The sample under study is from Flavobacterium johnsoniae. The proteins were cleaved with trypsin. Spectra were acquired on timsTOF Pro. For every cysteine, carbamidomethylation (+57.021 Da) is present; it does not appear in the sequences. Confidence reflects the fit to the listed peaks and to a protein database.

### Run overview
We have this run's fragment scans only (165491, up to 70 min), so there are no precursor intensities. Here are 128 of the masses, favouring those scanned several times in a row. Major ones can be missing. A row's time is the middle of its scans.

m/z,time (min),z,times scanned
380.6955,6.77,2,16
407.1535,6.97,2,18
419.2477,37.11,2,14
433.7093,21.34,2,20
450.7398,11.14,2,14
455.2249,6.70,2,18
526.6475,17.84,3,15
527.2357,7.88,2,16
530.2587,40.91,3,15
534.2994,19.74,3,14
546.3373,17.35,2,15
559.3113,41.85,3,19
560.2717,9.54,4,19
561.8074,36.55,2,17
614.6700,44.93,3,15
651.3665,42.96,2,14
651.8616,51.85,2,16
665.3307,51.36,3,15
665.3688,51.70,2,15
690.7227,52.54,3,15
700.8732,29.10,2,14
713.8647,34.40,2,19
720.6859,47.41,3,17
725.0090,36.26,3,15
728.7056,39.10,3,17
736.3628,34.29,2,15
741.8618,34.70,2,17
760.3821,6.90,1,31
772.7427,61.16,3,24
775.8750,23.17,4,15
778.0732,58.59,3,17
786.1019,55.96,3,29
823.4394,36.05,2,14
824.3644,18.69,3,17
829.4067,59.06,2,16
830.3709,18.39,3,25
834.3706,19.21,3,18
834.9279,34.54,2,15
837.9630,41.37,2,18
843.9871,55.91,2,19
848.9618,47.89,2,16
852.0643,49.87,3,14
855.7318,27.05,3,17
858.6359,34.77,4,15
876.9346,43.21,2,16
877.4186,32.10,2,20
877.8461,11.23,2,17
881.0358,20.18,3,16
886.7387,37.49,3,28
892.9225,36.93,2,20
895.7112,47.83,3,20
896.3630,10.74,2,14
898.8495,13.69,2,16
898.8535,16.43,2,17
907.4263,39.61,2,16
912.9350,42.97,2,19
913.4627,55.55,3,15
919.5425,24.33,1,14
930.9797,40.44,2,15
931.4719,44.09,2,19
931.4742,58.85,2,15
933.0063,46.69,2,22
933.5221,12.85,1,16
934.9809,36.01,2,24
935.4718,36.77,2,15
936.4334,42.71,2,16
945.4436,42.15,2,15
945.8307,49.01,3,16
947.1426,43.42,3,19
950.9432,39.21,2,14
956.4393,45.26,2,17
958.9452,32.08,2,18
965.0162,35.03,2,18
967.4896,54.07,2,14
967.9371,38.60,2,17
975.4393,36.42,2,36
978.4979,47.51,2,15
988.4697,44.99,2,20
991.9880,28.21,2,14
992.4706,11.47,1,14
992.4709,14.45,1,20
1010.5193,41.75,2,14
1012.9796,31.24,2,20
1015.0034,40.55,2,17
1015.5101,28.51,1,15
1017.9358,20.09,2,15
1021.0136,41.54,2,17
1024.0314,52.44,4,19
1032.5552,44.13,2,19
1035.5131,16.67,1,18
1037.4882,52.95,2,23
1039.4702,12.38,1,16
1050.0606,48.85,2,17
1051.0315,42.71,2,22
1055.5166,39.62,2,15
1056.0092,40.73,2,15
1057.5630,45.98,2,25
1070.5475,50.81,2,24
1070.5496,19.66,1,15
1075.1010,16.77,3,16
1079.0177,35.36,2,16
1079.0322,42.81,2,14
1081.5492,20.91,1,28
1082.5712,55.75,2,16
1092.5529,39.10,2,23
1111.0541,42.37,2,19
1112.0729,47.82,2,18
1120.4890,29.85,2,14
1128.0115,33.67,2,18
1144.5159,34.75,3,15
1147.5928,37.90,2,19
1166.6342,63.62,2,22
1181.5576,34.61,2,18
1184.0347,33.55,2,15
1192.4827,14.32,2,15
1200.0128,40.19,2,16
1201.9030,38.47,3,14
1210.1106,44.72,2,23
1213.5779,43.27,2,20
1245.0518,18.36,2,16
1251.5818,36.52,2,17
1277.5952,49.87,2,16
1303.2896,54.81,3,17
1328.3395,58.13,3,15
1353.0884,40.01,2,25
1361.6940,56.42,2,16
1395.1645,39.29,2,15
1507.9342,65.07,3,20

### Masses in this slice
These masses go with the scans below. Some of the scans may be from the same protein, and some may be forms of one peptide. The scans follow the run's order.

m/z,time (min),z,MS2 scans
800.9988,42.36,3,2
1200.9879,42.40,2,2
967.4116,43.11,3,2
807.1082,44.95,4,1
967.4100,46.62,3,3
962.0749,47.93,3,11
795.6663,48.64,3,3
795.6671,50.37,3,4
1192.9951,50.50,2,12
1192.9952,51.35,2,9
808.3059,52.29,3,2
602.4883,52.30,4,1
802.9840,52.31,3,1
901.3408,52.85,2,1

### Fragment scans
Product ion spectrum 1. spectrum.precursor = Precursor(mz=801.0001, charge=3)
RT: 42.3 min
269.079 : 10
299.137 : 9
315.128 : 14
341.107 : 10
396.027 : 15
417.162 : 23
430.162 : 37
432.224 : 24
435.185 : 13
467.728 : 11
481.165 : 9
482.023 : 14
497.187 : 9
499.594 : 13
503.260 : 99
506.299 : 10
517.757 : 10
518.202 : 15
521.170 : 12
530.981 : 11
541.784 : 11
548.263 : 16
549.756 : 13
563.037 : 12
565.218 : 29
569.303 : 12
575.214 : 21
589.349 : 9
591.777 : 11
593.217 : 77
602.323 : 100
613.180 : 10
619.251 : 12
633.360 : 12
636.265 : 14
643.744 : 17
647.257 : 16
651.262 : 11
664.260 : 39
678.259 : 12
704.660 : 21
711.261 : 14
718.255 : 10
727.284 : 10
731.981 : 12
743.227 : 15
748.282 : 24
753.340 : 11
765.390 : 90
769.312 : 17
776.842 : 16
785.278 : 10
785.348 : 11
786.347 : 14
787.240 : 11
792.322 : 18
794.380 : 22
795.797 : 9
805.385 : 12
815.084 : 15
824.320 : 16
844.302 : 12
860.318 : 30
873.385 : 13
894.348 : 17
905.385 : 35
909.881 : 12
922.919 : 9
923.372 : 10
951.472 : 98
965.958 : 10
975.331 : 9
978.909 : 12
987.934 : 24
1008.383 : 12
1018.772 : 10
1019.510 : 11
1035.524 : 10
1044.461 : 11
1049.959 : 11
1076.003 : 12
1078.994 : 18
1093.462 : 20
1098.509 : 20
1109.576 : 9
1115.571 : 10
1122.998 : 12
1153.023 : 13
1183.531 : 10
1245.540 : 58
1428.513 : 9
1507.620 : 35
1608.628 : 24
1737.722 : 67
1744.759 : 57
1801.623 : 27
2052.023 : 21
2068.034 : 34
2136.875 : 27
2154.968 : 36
Annotated peaks: y3 at 432.224; y4 at 503.260; y5 at 602.323; y6 at 765.390; y7 at 951.472; y8 at 1098.509; y8++ at 549.756; y9 at 1245.540; y11 at 1507.620; y13 at 1737.722; b3 at 315.128; b4 at 430.162; b5 at 593.217; b6 at 664.260; b8 at 894.348; y7-NH3++ at 467.728; y8-CH4SO++ at 517.757; y14-CH4SO at 1744.759; b5-H2O at 575.214; b7-NH3 at 748.282; a6 at 636.265; ATED internal at 417.162; M(+15.99)WY internal at 497.187
Sequence: AENDYATEDFM(+15.99)M(+15.99)WYVAEQR
How sure: high, 99%
Protein: Ferritin (Fjoh_0690, A5FM49)

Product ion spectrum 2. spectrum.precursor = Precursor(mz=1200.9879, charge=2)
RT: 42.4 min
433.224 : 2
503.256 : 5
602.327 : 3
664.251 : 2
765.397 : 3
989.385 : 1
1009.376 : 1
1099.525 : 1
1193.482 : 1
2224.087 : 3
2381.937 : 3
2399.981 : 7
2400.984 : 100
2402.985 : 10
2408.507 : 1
The same neutral mass as scan 1, in a different charge state and at about the same time. The peaks in common include that scan's b6, y4, y5 and y6.
Annotated peaks: y4 at 503.256; y5 at 602.327; y6 at 765.397; b6 at 664.251; b9 at 1009.376; precursor at 2400.984
Sequence: AENDYATEDFM(+15.99)M(+15.99)WYVAEQR
How sure: fairly high, 90%
Protein: Ferritin (Fjoh_0690, A5FM49)

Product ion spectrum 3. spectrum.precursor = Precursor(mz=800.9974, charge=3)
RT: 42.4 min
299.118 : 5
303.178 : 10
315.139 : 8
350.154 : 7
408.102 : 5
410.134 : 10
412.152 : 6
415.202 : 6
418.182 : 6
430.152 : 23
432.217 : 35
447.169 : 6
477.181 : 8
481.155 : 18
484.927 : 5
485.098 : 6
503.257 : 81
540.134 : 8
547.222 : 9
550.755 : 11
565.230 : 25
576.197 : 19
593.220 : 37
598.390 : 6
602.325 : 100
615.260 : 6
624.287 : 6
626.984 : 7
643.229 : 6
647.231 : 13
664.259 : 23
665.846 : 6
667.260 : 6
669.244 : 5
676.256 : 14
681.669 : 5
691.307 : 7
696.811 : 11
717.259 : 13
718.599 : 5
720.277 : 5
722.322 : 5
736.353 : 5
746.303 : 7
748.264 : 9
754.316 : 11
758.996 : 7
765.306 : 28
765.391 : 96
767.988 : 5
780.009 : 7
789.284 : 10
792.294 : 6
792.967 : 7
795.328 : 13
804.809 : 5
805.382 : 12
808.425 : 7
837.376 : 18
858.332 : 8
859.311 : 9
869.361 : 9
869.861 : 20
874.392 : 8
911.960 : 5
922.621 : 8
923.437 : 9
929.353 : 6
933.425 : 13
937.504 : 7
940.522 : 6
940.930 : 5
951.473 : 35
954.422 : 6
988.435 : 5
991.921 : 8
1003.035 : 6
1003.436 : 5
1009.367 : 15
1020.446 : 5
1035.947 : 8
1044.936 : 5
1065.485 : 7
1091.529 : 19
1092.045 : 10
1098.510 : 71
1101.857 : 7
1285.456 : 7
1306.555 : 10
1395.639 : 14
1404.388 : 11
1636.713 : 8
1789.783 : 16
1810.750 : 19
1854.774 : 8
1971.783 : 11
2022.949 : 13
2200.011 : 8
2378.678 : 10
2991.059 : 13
Same precursor as scan 1 and at about the same time. The peaks in common include scan 1's b5, b6, y3, y4, y5, y6, y7 and y8.
Annotated peaks: y2 at 303.178; y3 at 432.217; y4 at 503.257; y5 at 602.325; y6 at 765.391; y7 at 951.473; y8 at 1098.510; y10++ at 696.811; y11++ at 754.316; y13++ at 869.361; b4 at 430.152; b5 at 593.220; b6 at 664.259; b7 at 765.306; b9 at 1009.367; y11-CH4SO++ at 722.322; b4-H2O at 412.152; b5-NH3 at 576.197; b6-NH3 at 647.231; b7-NH3 at 748.264; b11-H2O at 1285.456; precursor-NH3+++ at 795.328; M(+15.99)M(+15.99)W internal at 481.155
Sequence: AENDYATEDFM(+15.99)M(+15.99)WYVAEQR
How sure: high, 99%
Protein: Ferritin (Fjoh_0690, A5FM49)

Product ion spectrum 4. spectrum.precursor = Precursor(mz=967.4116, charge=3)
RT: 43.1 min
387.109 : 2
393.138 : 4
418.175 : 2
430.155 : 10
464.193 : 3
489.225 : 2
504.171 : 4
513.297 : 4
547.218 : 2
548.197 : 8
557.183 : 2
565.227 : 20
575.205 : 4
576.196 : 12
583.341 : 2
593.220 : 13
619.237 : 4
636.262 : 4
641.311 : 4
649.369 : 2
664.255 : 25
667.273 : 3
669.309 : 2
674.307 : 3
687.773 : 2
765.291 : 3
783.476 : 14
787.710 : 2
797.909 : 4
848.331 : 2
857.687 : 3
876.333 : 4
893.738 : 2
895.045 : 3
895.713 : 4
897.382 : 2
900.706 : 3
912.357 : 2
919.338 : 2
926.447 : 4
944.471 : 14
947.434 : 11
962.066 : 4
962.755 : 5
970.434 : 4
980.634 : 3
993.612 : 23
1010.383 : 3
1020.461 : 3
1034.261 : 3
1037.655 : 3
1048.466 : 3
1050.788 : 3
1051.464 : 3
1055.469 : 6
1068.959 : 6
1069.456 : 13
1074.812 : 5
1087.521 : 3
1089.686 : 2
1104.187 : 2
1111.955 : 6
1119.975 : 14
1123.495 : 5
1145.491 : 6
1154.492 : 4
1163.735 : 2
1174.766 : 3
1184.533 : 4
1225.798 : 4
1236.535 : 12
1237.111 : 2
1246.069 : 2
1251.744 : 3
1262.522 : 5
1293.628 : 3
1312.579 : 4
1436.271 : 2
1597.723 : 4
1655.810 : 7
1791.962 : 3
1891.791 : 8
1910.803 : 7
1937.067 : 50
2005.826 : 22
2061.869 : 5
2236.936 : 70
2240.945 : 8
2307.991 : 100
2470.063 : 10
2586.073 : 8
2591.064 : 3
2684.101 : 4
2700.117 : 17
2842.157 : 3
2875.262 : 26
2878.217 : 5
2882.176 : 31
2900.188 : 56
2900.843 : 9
Compared with scan 1, this peptide measures about 499.23 Da heavier. Recurring here: that scan's b4, b5 and b6. Moved by the same mass: that scan's y8 to 1597.723 (y12 here), y13 to 2236.936 (y17 here).
Annotated peaks: y7 at 947.434; y12 at 1597.723; y17 at 2236.936; y18 at 2307.991; y18++ at 1154.492; y20 at 2586.073; y21 at 2700.117; y21+++ at 900.706; b4 at 430.155; b5 at 593.220; b6 at 664.255; b7 at 765.291; y18-H2O++ at 1145.491; b5-H2O at 575.205; b5-NH3 at 576.196; b8-H2O at 876.333; a5 at 565.227; a6 at 636.262; precursor at 2900.188; NDY internal at 393.138
Sequence: AENDYATEDFM(+15.99)MWYVAEQREEEK
How sure: fairly high, 85%
Not ruled out: AENDYATEDFMM(+15.99)WYVAEQREEEK (very low, 5%)
The site of the modification is ambiguous.
Protein: Ferritin (Fjoh_0690, A5FM49)

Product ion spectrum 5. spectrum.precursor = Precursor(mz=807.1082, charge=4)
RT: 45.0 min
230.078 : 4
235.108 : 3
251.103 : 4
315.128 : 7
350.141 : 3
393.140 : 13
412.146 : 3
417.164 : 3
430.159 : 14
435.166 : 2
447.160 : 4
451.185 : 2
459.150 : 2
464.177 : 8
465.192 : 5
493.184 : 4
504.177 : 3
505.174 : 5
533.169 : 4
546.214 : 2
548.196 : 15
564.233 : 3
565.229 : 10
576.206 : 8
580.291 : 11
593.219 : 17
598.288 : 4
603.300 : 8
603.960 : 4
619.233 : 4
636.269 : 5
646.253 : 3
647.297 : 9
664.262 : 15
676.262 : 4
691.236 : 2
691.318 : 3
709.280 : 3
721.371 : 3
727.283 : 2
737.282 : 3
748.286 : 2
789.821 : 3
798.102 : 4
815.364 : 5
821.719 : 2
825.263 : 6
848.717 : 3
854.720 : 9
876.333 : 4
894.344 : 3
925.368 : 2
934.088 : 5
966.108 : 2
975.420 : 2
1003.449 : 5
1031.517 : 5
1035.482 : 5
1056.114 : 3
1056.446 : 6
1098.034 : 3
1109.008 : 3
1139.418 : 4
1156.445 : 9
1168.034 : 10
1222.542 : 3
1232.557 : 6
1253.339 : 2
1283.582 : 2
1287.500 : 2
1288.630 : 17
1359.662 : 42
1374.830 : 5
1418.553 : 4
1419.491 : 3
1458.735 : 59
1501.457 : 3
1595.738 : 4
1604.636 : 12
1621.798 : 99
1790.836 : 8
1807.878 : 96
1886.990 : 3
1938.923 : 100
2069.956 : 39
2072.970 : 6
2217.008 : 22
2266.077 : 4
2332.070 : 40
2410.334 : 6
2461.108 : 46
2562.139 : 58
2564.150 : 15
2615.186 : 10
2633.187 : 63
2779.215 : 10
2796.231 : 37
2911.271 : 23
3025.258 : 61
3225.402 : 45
Against scan 4, this peptide measures about 325.19 Da heavier. The peaks in common include scan 4's b4, b5 and b6. Shifted by that mass: scan 4's y17 to 2562.139 (y20 here), y18 to 2633.187 (y21 here), y20 to 2911.271 (y23 here), y21 to 3025.258 (y24 here).
Annotated peaks: y8 at 1031.517; y9++ at 580.291; y10 at 1288.630; y11 at 1359.662; y12 at 1458.735; y13 at 1621.798; y14 at 1807.878; y14+++ at 603.300; y15 at 1938.923; y16 at 2069.956; y16++ at 1035.482; y17 at 2217.008; y17++ at 1109.008; y18 at 2332.070; y19 at 2461.108; y20 at 2562.139; y20+++ at 854.720; y21 at 2633.187; y22 at 2796.231; y23 at 2911.271; y24 at 3025.258; b3 at 315.128; b4 at 430.159; b5 at 593.219; b6 at 664.262; b8 at 894.344; b10 at 1156.445; b11 at 1287.500; y14-NH3 at 1790.836; y19-NH3++ at 1222.542; y21-H2O at 2615.186; y22-NH3 at 2779.215; b4-H2O at 412.146; b6-H2O at 646.253; b7-NH3 at 748.286; b8-H2O at 876.333; b10-NH3 at 1139.418; a5 at 565.229; precursor at 3225.402; ND internal at 230.078; YA internal at 235.108; NDY internal at 393.140; ATED internal at 417.164; DYAT internal at 451.185; NDYA internal at 464.177
Sequence: AENDYATEDFMMWYVAEQREEEKNAR
How sure: high, 99%
Protein: Ferritin (Fjoh_0690, A5FM49)

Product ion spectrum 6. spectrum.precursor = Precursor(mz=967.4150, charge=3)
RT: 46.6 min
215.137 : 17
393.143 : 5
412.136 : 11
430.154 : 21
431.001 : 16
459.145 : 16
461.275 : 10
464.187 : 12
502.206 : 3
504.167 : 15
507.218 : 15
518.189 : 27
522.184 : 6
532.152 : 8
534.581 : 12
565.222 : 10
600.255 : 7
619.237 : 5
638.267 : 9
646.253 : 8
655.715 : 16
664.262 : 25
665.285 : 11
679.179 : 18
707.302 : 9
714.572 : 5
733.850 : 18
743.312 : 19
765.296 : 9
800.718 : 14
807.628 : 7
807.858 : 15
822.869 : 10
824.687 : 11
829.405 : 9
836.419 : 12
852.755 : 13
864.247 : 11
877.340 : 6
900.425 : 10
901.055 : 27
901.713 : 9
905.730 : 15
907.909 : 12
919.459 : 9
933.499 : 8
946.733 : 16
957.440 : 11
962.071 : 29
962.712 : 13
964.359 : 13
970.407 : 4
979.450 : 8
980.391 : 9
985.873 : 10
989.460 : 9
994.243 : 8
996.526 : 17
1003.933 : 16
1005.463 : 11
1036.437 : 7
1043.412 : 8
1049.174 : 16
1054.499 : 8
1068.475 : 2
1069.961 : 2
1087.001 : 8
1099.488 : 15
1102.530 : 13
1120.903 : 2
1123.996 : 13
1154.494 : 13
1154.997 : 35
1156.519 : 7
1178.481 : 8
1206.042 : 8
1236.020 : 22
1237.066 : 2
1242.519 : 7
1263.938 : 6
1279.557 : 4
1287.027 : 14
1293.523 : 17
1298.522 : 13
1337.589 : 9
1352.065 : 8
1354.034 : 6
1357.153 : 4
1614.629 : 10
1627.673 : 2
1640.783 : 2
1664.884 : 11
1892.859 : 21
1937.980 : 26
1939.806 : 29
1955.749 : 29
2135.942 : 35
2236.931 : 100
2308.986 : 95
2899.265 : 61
The same precursor as scan 4, but 3 min later. A modification may sit on another residue here, which would move the fragments between the two sites. Shared peaks include scan 4's b4, b6, b7, y17 and y18++.
Annotated peaks: y11++ at 733.850; y15++ at 1003.933; y16 at 2135.942; y16++ at 1068.475; y17 at 2236.931; y18++ at 1154.494; y19++ at 1236.020; y20++ at 1293.523; b4 at 430.154; b6 at 664.262; b7 at 765.296; b6-H2O at 646.253
Sequence: AENDYATEDFMM(+15.99)WYVAEQREEEK
How sure: low, 55%
Not ruled out: AENDYATEDFM(+15.99)MWYVAEQREEEK (very low, 30%)
The site of the modification is ambiguous.
Protein: Ferritin (Fjoh_0690, A5FM49)

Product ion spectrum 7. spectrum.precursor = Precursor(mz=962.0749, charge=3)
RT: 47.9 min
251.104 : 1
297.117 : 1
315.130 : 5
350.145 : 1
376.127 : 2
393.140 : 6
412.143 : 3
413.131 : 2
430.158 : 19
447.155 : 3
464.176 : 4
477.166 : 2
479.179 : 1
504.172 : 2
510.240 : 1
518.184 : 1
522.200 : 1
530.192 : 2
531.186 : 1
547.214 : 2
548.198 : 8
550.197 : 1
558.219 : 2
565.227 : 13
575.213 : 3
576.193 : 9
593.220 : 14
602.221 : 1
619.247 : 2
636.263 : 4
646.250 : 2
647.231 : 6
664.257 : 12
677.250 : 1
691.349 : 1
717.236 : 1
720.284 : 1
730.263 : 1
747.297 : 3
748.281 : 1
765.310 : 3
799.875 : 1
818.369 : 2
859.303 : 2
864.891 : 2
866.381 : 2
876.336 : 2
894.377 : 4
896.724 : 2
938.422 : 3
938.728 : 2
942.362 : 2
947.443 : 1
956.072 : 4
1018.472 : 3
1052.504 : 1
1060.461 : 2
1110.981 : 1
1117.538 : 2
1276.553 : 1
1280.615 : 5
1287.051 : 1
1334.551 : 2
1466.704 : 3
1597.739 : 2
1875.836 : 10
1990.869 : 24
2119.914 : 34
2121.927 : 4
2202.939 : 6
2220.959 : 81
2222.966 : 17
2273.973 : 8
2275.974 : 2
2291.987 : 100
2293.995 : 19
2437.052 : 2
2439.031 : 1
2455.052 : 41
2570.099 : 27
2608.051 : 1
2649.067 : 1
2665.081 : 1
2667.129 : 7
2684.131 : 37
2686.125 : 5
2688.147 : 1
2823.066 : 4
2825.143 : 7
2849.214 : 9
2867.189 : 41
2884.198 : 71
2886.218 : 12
Against scan 4, the neutral mass is about 16.01 Da lighter. The peaks in common include that scan's b4, b5, b6, y7 and y12. Shifted by that mass: scan 4's y17 to 2220.959, y18 to 2291.987, y20 to 2570.099, y21 to 2684.131.
Annotated peaks: y7 at 947.443; y8 at 1018.472; y9 at 1117.538; y10 at 1280.615; y11 at 1466.704; y12 at 1597.739; y13++ at 864.891; y14 at 1875.836; y14++ at 938.422; y15 at 1990.869; y16 at 2119.914; y16++ at 1060.461; y17 at 2220.959; y17++ at 1110.981; y18 at 2291.987; y19 at 2455.052; y20 at 2570.099; y21 at 2684.131; b3 at 315.130; b4 at 430.158; b5 at 593.220; b6 at 664.257; b7 at 765.310; y17-H2O at 2202.939; y18-H2O at 2273.973; y19-H2O at 2437.052; y20-H2O++ at 1276.553; y21-NH3 at 2667.129; b3-H2O at 297.117; b4-H2O at 412.143; b4-NH3 at 413.131; b5-H2O at 575.213; b5-NH3 at 576.193; b6-H2O at 646.250; b6-NH3 at 647.231; b7-H2O at 747.297; b7-NH3 at 748.281; b8-H2O at 876.336; a5 at 565.227; a6 at 636.263; precursor-H2O+++ at 956.072; precursor at 2884.198; NDY internal at 393.140; NDYA internal at 464.176
Sequence: AENDYATEDFMMWYVAEQREEEK
How sure: high, 99%
Protein: Ferritin (Fjoh_0690, A5FM49)

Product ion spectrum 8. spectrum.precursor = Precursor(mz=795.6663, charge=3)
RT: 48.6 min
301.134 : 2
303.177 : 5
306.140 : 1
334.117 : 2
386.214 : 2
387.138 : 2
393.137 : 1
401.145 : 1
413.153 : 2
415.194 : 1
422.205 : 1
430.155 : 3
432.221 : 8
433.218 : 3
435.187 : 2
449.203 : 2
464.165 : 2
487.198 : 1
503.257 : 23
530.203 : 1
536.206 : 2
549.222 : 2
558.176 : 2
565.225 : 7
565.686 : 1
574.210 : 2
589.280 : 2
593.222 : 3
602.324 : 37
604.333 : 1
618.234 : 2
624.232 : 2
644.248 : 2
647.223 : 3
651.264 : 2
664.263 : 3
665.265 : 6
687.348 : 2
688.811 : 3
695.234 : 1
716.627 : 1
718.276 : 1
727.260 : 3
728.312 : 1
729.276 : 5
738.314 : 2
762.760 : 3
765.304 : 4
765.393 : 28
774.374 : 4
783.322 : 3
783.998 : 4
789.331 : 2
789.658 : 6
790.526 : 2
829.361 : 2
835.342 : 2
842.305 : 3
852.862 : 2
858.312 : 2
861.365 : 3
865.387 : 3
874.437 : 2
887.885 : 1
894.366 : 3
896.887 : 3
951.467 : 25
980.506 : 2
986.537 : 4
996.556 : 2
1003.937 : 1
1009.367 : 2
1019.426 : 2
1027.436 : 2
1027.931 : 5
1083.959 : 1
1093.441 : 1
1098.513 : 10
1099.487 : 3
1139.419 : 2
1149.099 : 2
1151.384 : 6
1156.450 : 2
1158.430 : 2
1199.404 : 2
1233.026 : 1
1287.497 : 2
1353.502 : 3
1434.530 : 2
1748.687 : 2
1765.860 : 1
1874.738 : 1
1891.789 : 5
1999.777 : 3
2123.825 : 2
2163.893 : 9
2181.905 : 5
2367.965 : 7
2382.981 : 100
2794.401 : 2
Against scan 2, the neutral mass is about 15.98 Da lighter. Shared peaks include that scan's b6, b9, y4, y5 and y6.
Annotated peaks: y2 at 303.177; y3 at 432.221; y4 at 503.257; y5 at 602.324; y6 at 765.393; y7 at 951.467; y8 at 1098.513; y10++ at 688.811; y13++ at 861.365; y14++ at 896.887; b4 at 430.155; b5 at 593.222; b6 at 664.263; b7 at 765.304; b9 at 1009.367; b10 at 1156.450; b11 at 1287.497; b12 at 1434.530; y3-NH3 at 415.194; y13-NH3++ at 852.862; y14-H2O++ at 887.885; y16-NH3++ at 1027.436; y17-H2O++ at 1083.959; b6-NH3 at 647.223; b10-NH3 at 1139.419; a5 at 565.225; precursor-H2O+++ at 789.658; y16-NH3++ isotope at 1027.931
Sequence: AENDYATEDFMM(+15.99)WYVAEQR
How sure: high, 99%
Protein: Ferritin (Fjoh_0690, A5FM49)

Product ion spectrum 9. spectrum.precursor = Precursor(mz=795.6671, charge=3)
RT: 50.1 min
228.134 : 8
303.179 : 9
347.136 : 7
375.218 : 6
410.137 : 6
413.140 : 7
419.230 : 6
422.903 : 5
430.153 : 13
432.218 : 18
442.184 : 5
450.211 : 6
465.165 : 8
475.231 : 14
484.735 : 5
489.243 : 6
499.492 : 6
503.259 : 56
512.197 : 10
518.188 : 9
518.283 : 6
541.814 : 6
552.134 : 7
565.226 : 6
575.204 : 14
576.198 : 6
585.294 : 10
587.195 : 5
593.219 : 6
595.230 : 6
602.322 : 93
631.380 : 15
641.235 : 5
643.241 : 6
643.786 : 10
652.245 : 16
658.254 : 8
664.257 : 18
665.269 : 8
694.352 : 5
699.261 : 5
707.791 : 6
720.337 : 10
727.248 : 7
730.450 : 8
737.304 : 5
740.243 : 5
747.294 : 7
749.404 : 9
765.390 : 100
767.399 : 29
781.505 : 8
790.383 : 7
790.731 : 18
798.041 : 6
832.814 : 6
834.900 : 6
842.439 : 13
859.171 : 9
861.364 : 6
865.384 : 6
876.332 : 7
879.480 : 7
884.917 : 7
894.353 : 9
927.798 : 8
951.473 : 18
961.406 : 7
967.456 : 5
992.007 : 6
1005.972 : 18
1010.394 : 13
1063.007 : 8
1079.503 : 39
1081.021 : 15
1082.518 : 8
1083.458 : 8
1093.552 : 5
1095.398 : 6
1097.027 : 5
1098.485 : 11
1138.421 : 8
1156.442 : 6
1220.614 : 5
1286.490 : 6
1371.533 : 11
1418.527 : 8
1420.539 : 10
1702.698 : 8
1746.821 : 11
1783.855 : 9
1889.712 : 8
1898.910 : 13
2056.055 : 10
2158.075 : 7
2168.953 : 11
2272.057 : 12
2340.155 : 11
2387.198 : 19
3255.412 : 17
The same precursor as scan 8. A modification may sit on another residue here, which would move the fragments between the two sites. The peaks in common include that scan's b10, y2, y3, y4, y5, y6, y7 and y13++.
Annotated peaks: y2 at 303.179; y3 at 432.218; y4 at 503.259; y5 at 602.322; y6 at 765.390; y7 at 951.473; y8 at 1082.518; y13++ at 861.364; b4 at 430.153; b5 at 593.219; b6 at 664.257; b8 at 894.353; b10 at 1156.442; y5-NH3 at 585.294; y11-H2O++ at 737.304; b5-H2O at 575.204; b5-NH3 at 576.198; b7-H2O at 747.294; b8-H2O at 876.332; b10-H2O at 1138.421; a5 at 565.226; DFM(+15.99) internal at 410.137; M(+15.99)MW internal at 465.165
Sequence: AENDYATEDFM(+15.99)MWYVAEQR
How sure: fairly high, 90%
Not ruled out: AENDYATEDFMM(+15.99)WYVAEQR (very low, 5%)
The site of the modification is ambiguous.
Protein: Ferritin (Fjoh_0690, A5FM49)

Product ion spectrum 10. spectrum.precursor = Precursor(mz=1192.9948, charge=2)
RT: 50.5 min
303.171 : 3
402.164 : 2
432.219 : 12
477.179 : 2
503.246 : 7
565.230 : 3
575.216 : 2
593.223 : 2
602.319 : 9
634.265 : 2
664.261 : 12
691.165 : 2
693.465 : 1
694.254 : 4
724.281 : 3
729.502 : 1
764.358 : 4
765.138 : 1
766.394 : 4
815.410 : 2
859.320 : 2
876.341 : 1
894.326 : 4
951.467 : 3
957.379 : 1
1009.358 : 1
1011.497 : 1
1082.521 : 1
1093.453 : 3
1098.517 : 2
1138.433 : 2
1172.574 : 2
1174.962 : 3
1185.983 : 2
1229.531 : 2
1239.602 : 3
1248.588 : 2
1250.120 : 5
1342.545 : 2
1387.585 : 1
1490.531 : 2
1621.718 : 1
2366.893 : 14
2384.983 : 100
Annotated peaks: y3 at 432.219; y5 at 602.319; y7 at 951.467; y8 at 1098.517; y9 at 1229.531; b5 at 593.223; b6 at 664.261; b9 at 1009.358; b5-H2O at 575.216; b8-H2O at 876.341; b10-H2O at 1138.433; precursor at 2384.983
Sequence: AENDYATEDFMM(+15.99)WYVAEQR
How sure: low, 45%
Not ruled out: AENDYATEDFM(+15.99)MWYVAEQR (low, 45%)
The site of the modification is ambiguous.
Protein: Ferritin (Fjoh_0690, A5FM49)

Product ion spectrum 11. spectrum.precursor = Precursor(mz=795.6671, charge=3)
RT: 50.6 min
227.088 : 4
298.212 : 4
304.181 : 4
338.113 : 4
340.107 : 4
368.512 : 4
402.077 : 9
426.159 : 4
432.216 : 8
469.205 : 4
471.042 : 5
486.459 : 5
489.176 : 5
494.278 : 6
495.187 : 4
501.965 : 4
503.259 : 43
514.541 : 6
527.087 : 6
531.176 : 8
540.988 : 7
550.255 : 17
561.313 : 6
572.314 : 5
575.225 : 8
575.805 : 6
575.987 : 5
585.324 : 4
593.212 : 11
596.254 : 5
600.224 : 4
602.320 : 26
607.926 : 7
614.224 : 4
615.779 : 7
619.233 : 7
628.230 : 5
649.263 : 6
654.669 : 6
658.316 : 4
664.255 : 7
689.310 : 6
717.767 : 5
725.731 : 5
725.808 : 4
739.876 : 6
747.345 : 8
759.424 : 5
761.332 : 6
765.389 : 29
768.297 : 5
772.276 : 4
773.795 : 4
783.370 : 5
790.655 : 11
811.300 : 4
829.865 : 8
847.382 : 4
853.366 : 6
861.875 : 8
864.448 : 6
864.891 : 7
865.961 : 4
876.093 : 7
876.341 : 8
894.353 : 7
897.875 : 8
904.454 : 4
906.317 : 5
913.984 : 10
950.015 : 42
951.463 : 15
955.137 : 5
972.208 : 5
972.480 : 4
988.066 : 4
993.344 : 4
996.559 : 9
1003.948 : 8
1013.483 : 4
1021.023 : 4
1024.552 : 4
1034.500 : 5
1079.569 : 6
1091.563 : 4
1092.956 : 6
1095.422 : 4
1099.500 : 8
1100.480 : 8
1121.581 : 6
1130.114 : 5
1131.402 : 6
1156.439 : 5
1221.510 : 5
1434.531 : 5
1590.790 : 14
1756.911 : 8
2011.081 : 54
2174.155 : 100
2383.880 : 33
The same precursor as scan 9. A modification may sit on another residue here, which would move the fragments between the two sites. Shared peaks include scan 9's b6, b8, b10, y3, y4, y5, y6 and y7.
Annotated peaks: y3 at 432.216; y4 at 503.259; y5 at 602.320; y6 at 765.389; y7 at 951.463; y17++ at 1092.956; b5 at 593.212; b6 at 664.255; b8 at 894.353; b10 at 1156.439; b12 at 1434.531; y8-CH4SO at 1034.500; b8-H2O at 876.341
Sequence: AENDYATEDFMM(+15.99)WYVAEQR
How sure: medium, 70%
Not ruled out: AENDYATEDFM(+15.99)MWYVAEQR (very low, 30%)
The site of the modification is ambiguous.
Protein: Ferritin (Fjoh_0690, A5FM49)

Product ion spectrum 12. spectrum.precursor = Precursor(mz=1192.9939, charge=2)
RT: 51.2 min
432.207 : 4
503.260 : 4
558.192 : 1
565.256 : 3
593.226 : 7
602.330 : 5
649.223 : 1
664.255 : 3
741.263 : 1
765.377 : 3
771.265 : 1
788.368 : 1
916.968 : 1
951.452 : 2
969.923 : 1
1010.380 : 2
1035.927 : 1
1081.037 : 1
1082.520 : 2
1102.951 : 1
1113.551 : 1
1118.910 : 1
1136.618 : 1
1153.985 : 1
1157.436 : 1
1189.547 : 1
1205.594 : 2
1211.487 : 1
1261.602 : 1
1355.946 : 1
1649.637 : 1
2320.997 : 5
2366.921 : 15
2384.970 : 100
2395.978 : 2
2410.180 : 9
The same neutral mass as scan 8, at another charge, but 3 min later. A modification may sit on another residue here, which would move the fragments between the two sites. Shared peaks include that scan's b5, b6, y4, y5, y6 and y7.
Annotated peaks: y4 at 503.260; y5 at 602.330; y6 at 765.377; y7 at 951.452; y8 at 1082.520; y16++ at 1035.927; b5 at 593.226; b6 at 664.255; y15-NH3++ at 969.923; precursor at 2384.970
Sequence: AENDYATEDFM(+15.99)MWYVAEQR
How sure: fairly high, 85%
Not ruled out: AENDYATEDFMM(+15.99)WYVAEQR (very low, 5%)
The site of the modification is ambiguous.
Protein: Ferritin (Fjoh_0690, A5FM49)

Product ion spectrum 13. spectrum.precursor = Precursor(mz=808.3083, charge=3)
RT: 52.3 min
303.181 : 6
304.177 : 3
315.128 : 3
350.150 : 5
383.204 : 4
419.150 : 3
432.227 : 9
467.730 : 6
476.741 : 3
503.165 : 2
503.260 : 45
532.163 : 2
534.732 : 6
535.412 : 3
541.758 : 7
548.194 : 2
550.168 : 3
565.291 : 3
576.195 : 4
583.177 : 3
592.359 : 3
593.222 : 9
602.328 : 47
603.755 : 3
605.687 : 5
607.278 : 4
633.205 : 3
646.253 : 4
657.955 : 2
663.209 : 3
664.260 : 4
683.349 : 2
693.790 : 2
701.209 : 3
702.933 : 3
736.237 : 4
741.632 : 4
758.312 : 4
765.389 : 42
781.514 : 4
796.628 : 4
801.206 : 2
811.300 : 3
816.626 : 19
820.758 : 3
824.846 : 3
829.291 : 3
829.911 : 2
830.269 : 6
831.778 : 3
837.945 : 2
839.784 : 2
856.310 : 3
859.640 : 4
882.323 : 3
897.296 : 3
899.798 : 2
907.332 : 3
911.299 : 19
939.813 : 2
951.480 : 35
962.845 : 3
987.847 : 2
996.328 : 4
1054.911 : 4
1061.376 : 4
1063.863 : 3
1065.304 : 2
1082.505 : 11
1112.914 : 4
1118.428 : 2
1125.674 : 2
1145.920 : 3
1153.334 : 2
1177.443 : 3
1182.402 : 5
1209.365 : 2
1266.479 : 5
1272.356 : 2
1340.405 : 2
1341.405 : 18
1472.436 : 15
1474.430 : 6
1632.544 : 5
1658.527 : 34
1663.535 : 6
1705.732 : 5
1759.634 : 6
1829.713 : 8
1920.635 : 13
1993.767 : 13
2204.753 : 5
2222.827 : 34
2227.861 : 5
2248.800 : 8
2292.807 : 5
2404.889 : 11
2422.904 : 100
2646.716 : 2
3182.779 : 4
Compared with scan 1, the neutral mass is about 21.92 Da heavier. Shared peaks include that scan's b3, b5, b6, y3, y4, y5, y6 and y7.
Annotated peaks: y2 at 303.181; y3 at 432.227; y4 at 503.260; y5 at 602.328; y6 at 765.389; y6++ at 383.204; y7 at 951.480; y8 at 1082.505; y8++ at 541.758; y15 at 1993.767; y16++ at 1054.911; y17 at 2222.827; b3 at 315.128; b5 at 593.222; b6 at 664.260; b11 at 1341.405; b13 at 1658.527; b18 at 2248.800; y7-NH3++ at 467.730; y14-NH3++ at 907.332; b5-NH3 at 576.195; b6-H2O at 646.253; WY internal at 350.150
Sequence: AENDYATEDFM(+15.99)MWYVAEQR with a calcium ion in place of two protons (+37.947 Da); the site is not settled
How sure: fairly high, 90%
Protein: Ferritin (Fjoh_0690, A5FM49)

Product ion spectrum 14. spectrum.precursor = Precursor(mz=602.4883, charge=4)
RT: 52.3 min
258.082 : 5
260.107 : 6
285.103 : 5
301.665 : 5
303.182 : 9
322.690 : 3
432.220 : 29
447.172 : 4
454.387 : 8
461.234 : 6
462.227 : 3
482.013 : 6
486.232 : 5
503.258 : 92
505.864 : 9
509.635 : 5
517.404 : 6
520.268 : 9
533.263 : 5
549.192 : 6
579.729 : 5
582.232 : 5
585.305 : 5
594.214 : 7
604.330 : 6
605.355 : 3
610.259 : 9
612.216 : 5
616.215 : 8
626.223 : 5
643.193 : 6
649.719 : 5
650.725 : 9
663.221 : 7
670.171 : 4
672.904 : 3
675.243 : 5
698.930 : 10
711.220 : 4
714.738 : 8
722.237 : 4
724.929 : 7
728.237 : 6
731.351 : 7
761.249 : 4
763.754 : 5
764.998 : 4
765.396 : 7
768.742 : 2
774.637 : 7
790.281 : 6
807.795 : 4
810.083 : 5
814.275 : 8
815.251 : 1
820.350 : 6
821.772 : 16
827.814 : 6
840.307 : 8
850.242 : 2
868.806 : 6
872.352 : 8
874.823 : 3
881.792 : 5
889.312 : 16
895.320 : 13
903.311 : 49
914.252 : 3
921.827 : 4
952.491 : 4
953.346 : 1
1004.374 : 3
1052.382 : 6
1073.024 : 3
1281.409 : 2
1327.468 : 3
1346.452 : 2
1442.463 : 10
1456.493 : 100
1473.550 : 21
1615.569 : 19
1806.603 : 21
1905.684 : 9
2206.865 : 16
Annotated peaks: y2 at 303.182; y3 at 432.220; y4 at 503.258; y5++ at 301.665; y6 at 765.396; y13++ at 872.352; y17 at 2206.865; b12 at 1456.493; y4-NH3 at 486.232; y5-NH3 at 585.305
Sequence: AENDYATEDFMMWYVAEQR + a calcium ion in place of two protons (+37.947 Da) (site open)
How sure: low, 40%
Protein: Ferritin (Fjoh_0690, A5FM49), if the peptide is right

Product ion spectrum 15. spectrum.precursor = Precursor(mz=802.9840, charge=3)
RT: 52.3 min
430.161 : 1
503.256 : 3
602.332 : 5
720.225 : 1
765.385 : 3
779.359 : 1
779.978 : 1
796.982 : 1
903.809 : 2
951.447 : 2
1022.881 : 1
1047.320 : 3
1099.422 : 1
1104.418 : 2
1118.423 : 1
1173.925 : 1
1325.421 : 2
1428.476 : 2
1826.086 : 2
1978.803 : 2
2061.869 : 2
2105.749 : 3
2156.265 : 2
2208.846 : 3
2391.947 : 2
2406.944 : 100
Annotated peaks: y4 at 503.256; y5 at 602.332; y6 at 765.385; b4 at 430.161; b9 at 1047.320; b11 at 1325.421; precursor-H2O+++ at 796.982
Sequence: AENDYATEDFMMWYVAEQR, carrying a calcium ion in place of two protons (+37.947 Da) at an undetermined site
How sure: low, 40%
Protein: Ferritin (Fjoh_0690, A5FM49), if the peptide is right

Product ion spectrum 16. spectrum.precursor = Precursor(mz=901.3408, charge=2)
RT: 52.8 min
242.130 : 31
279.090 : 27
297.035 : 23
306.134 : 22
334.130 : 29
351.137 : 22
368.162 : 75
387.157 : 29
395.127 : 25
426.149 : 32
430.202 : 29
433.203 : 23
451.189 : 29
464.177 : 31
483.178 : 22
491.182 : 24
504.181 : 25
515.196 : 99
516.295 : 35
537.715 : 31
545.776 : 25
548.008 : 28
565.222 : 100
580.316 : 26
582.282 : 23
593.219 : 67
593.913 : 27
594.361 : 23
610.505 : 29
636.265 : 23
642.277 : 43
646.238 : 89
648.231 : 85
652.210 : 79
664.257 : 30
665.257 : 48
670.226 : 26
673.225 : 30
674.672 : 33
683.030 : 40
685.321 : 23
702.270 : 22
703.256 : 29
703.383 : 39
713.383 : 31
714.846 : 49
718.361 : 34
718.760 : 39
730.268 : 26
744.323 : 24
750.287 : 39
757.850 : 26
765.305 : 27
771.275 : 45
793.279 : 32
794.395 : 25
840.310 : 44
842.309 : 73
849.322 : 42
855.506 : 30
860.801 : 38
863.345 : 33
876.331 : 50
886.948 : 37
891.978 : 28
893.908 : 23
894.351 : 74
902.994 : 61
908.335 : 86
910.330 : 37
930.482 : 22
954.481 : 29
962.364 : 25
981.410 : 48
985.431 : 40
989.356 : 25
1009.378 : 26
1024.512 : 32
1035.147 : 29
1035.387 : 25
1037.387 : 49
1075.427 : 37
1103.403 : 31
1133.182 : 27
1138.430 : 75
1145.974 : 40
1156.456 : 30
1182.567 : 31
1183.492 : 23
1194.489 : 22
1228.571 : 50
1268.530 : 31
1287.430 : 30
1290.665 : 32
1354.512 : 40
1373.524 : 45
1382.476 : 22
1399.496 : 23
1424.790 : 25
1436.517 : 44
Relative to scan 8, this peptide measures about 583.31 Da lighter. Recurring here: that scan's b5, b6, b7, b9 and b10. Shifted by that mass: that scan's y7 to 368.162 (y2 here), y8 to 515.196 (y3 here).
Annotated peaks: y2 at 368.162; y3 at 515.196; y4 at 646.238; y6 at 908.335; y7 at 1037.387; y8 at 1138.430; b5 at 593.219; b6 at 664.257; b7 at 765.305; b8 at 894.351; b9 at 1009.378; b10 at 1156.456; y10-H2O at 1354.512; b8-H2O at 876.331; a6 at 636.265; NDYA internal at 464.177
Sequence: AENDYATEDFMM(+15.99)WY
How sure: fairly high, 95%
Protein: Ferritin (Fjoh_0690, A5FM49)

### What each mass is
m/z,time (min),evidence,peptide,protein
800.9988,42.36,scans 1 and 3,AENDYATEDFM(+15.99)M(+15.99)WYVAEQR,Ferritin (A5FM49)
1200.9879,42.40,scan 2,AENDYATEDFM(+15.99)M(+15.99)WYVAEQR,Ferritin (A5FM49)
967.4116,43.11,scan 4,AENDYATEDFM(+15.99)MWYVAEQREEEK (site uncertain),Ferritin (A5FM49)
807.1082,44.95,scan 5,AENDYATEDFMMWYVAEQREEEKNAR,Ferritin (A5FM49)
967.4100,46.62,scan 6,AENDYATEDFMM(+15.99)WYVAEQREEEK (site uncertain),Ferritin (A5FM49)
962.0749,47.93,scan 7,AENDYATEDFMMWYVAEQREEEK,Ferritin (A5FM49)
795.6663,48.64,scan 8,AENDYATEDFMM(+15.99)WYVAEQR,Ferritin (A5FM49)
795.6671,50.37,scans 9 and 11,AENDYATEDFM(+15.99)MWYVAEQR (site uncertain),Ferritin (A5FM49)
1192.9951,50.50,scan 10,AENDYATEDFMM(+15.99)WYVAEQR (site uncertain),Ferritin (A5FM49)
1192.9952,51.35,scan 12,AENDYATEDFM(+15.99)MWYVAEQR (site uncertain),Ferritin (A5FM49)
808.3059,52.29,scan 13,AENDYATEDFM(+15.99)MWYVAEQR with a calcium ion in place of two protons (+37.947 Da); the site is not settled,Ferritin (A5FM49)
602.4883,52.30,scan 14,"AENDYATEDFMMWYVAEQR, carrying a calcium ion in place of two protons (+37.947 Da) at an undetermined site (only a guess)","Ferritin (A5FM49), if the peptide is right"
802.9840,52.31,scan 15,"AENDYATEDFMMWYVAEQR, carrying a calcium ion in place of two protons (+37.947 Da) at an undetermined site (only a guess)","Ferritin (A5FM49), if the peptide is right"
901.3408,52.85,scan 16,AENDYATEDFMM(+15.99)WY,Ferritin (A5FM49)

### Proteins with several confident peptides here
- Scans 1, 2, 3, 4, 5, 6, 7, 8, 9, 10, 11, 12, 13 and 16: 4 peptides of Ferritin (Fjoh_0690, A5FM49). These scans cover residues 119-144 of its 172 residues. Scans 14 and 15 may belong here too.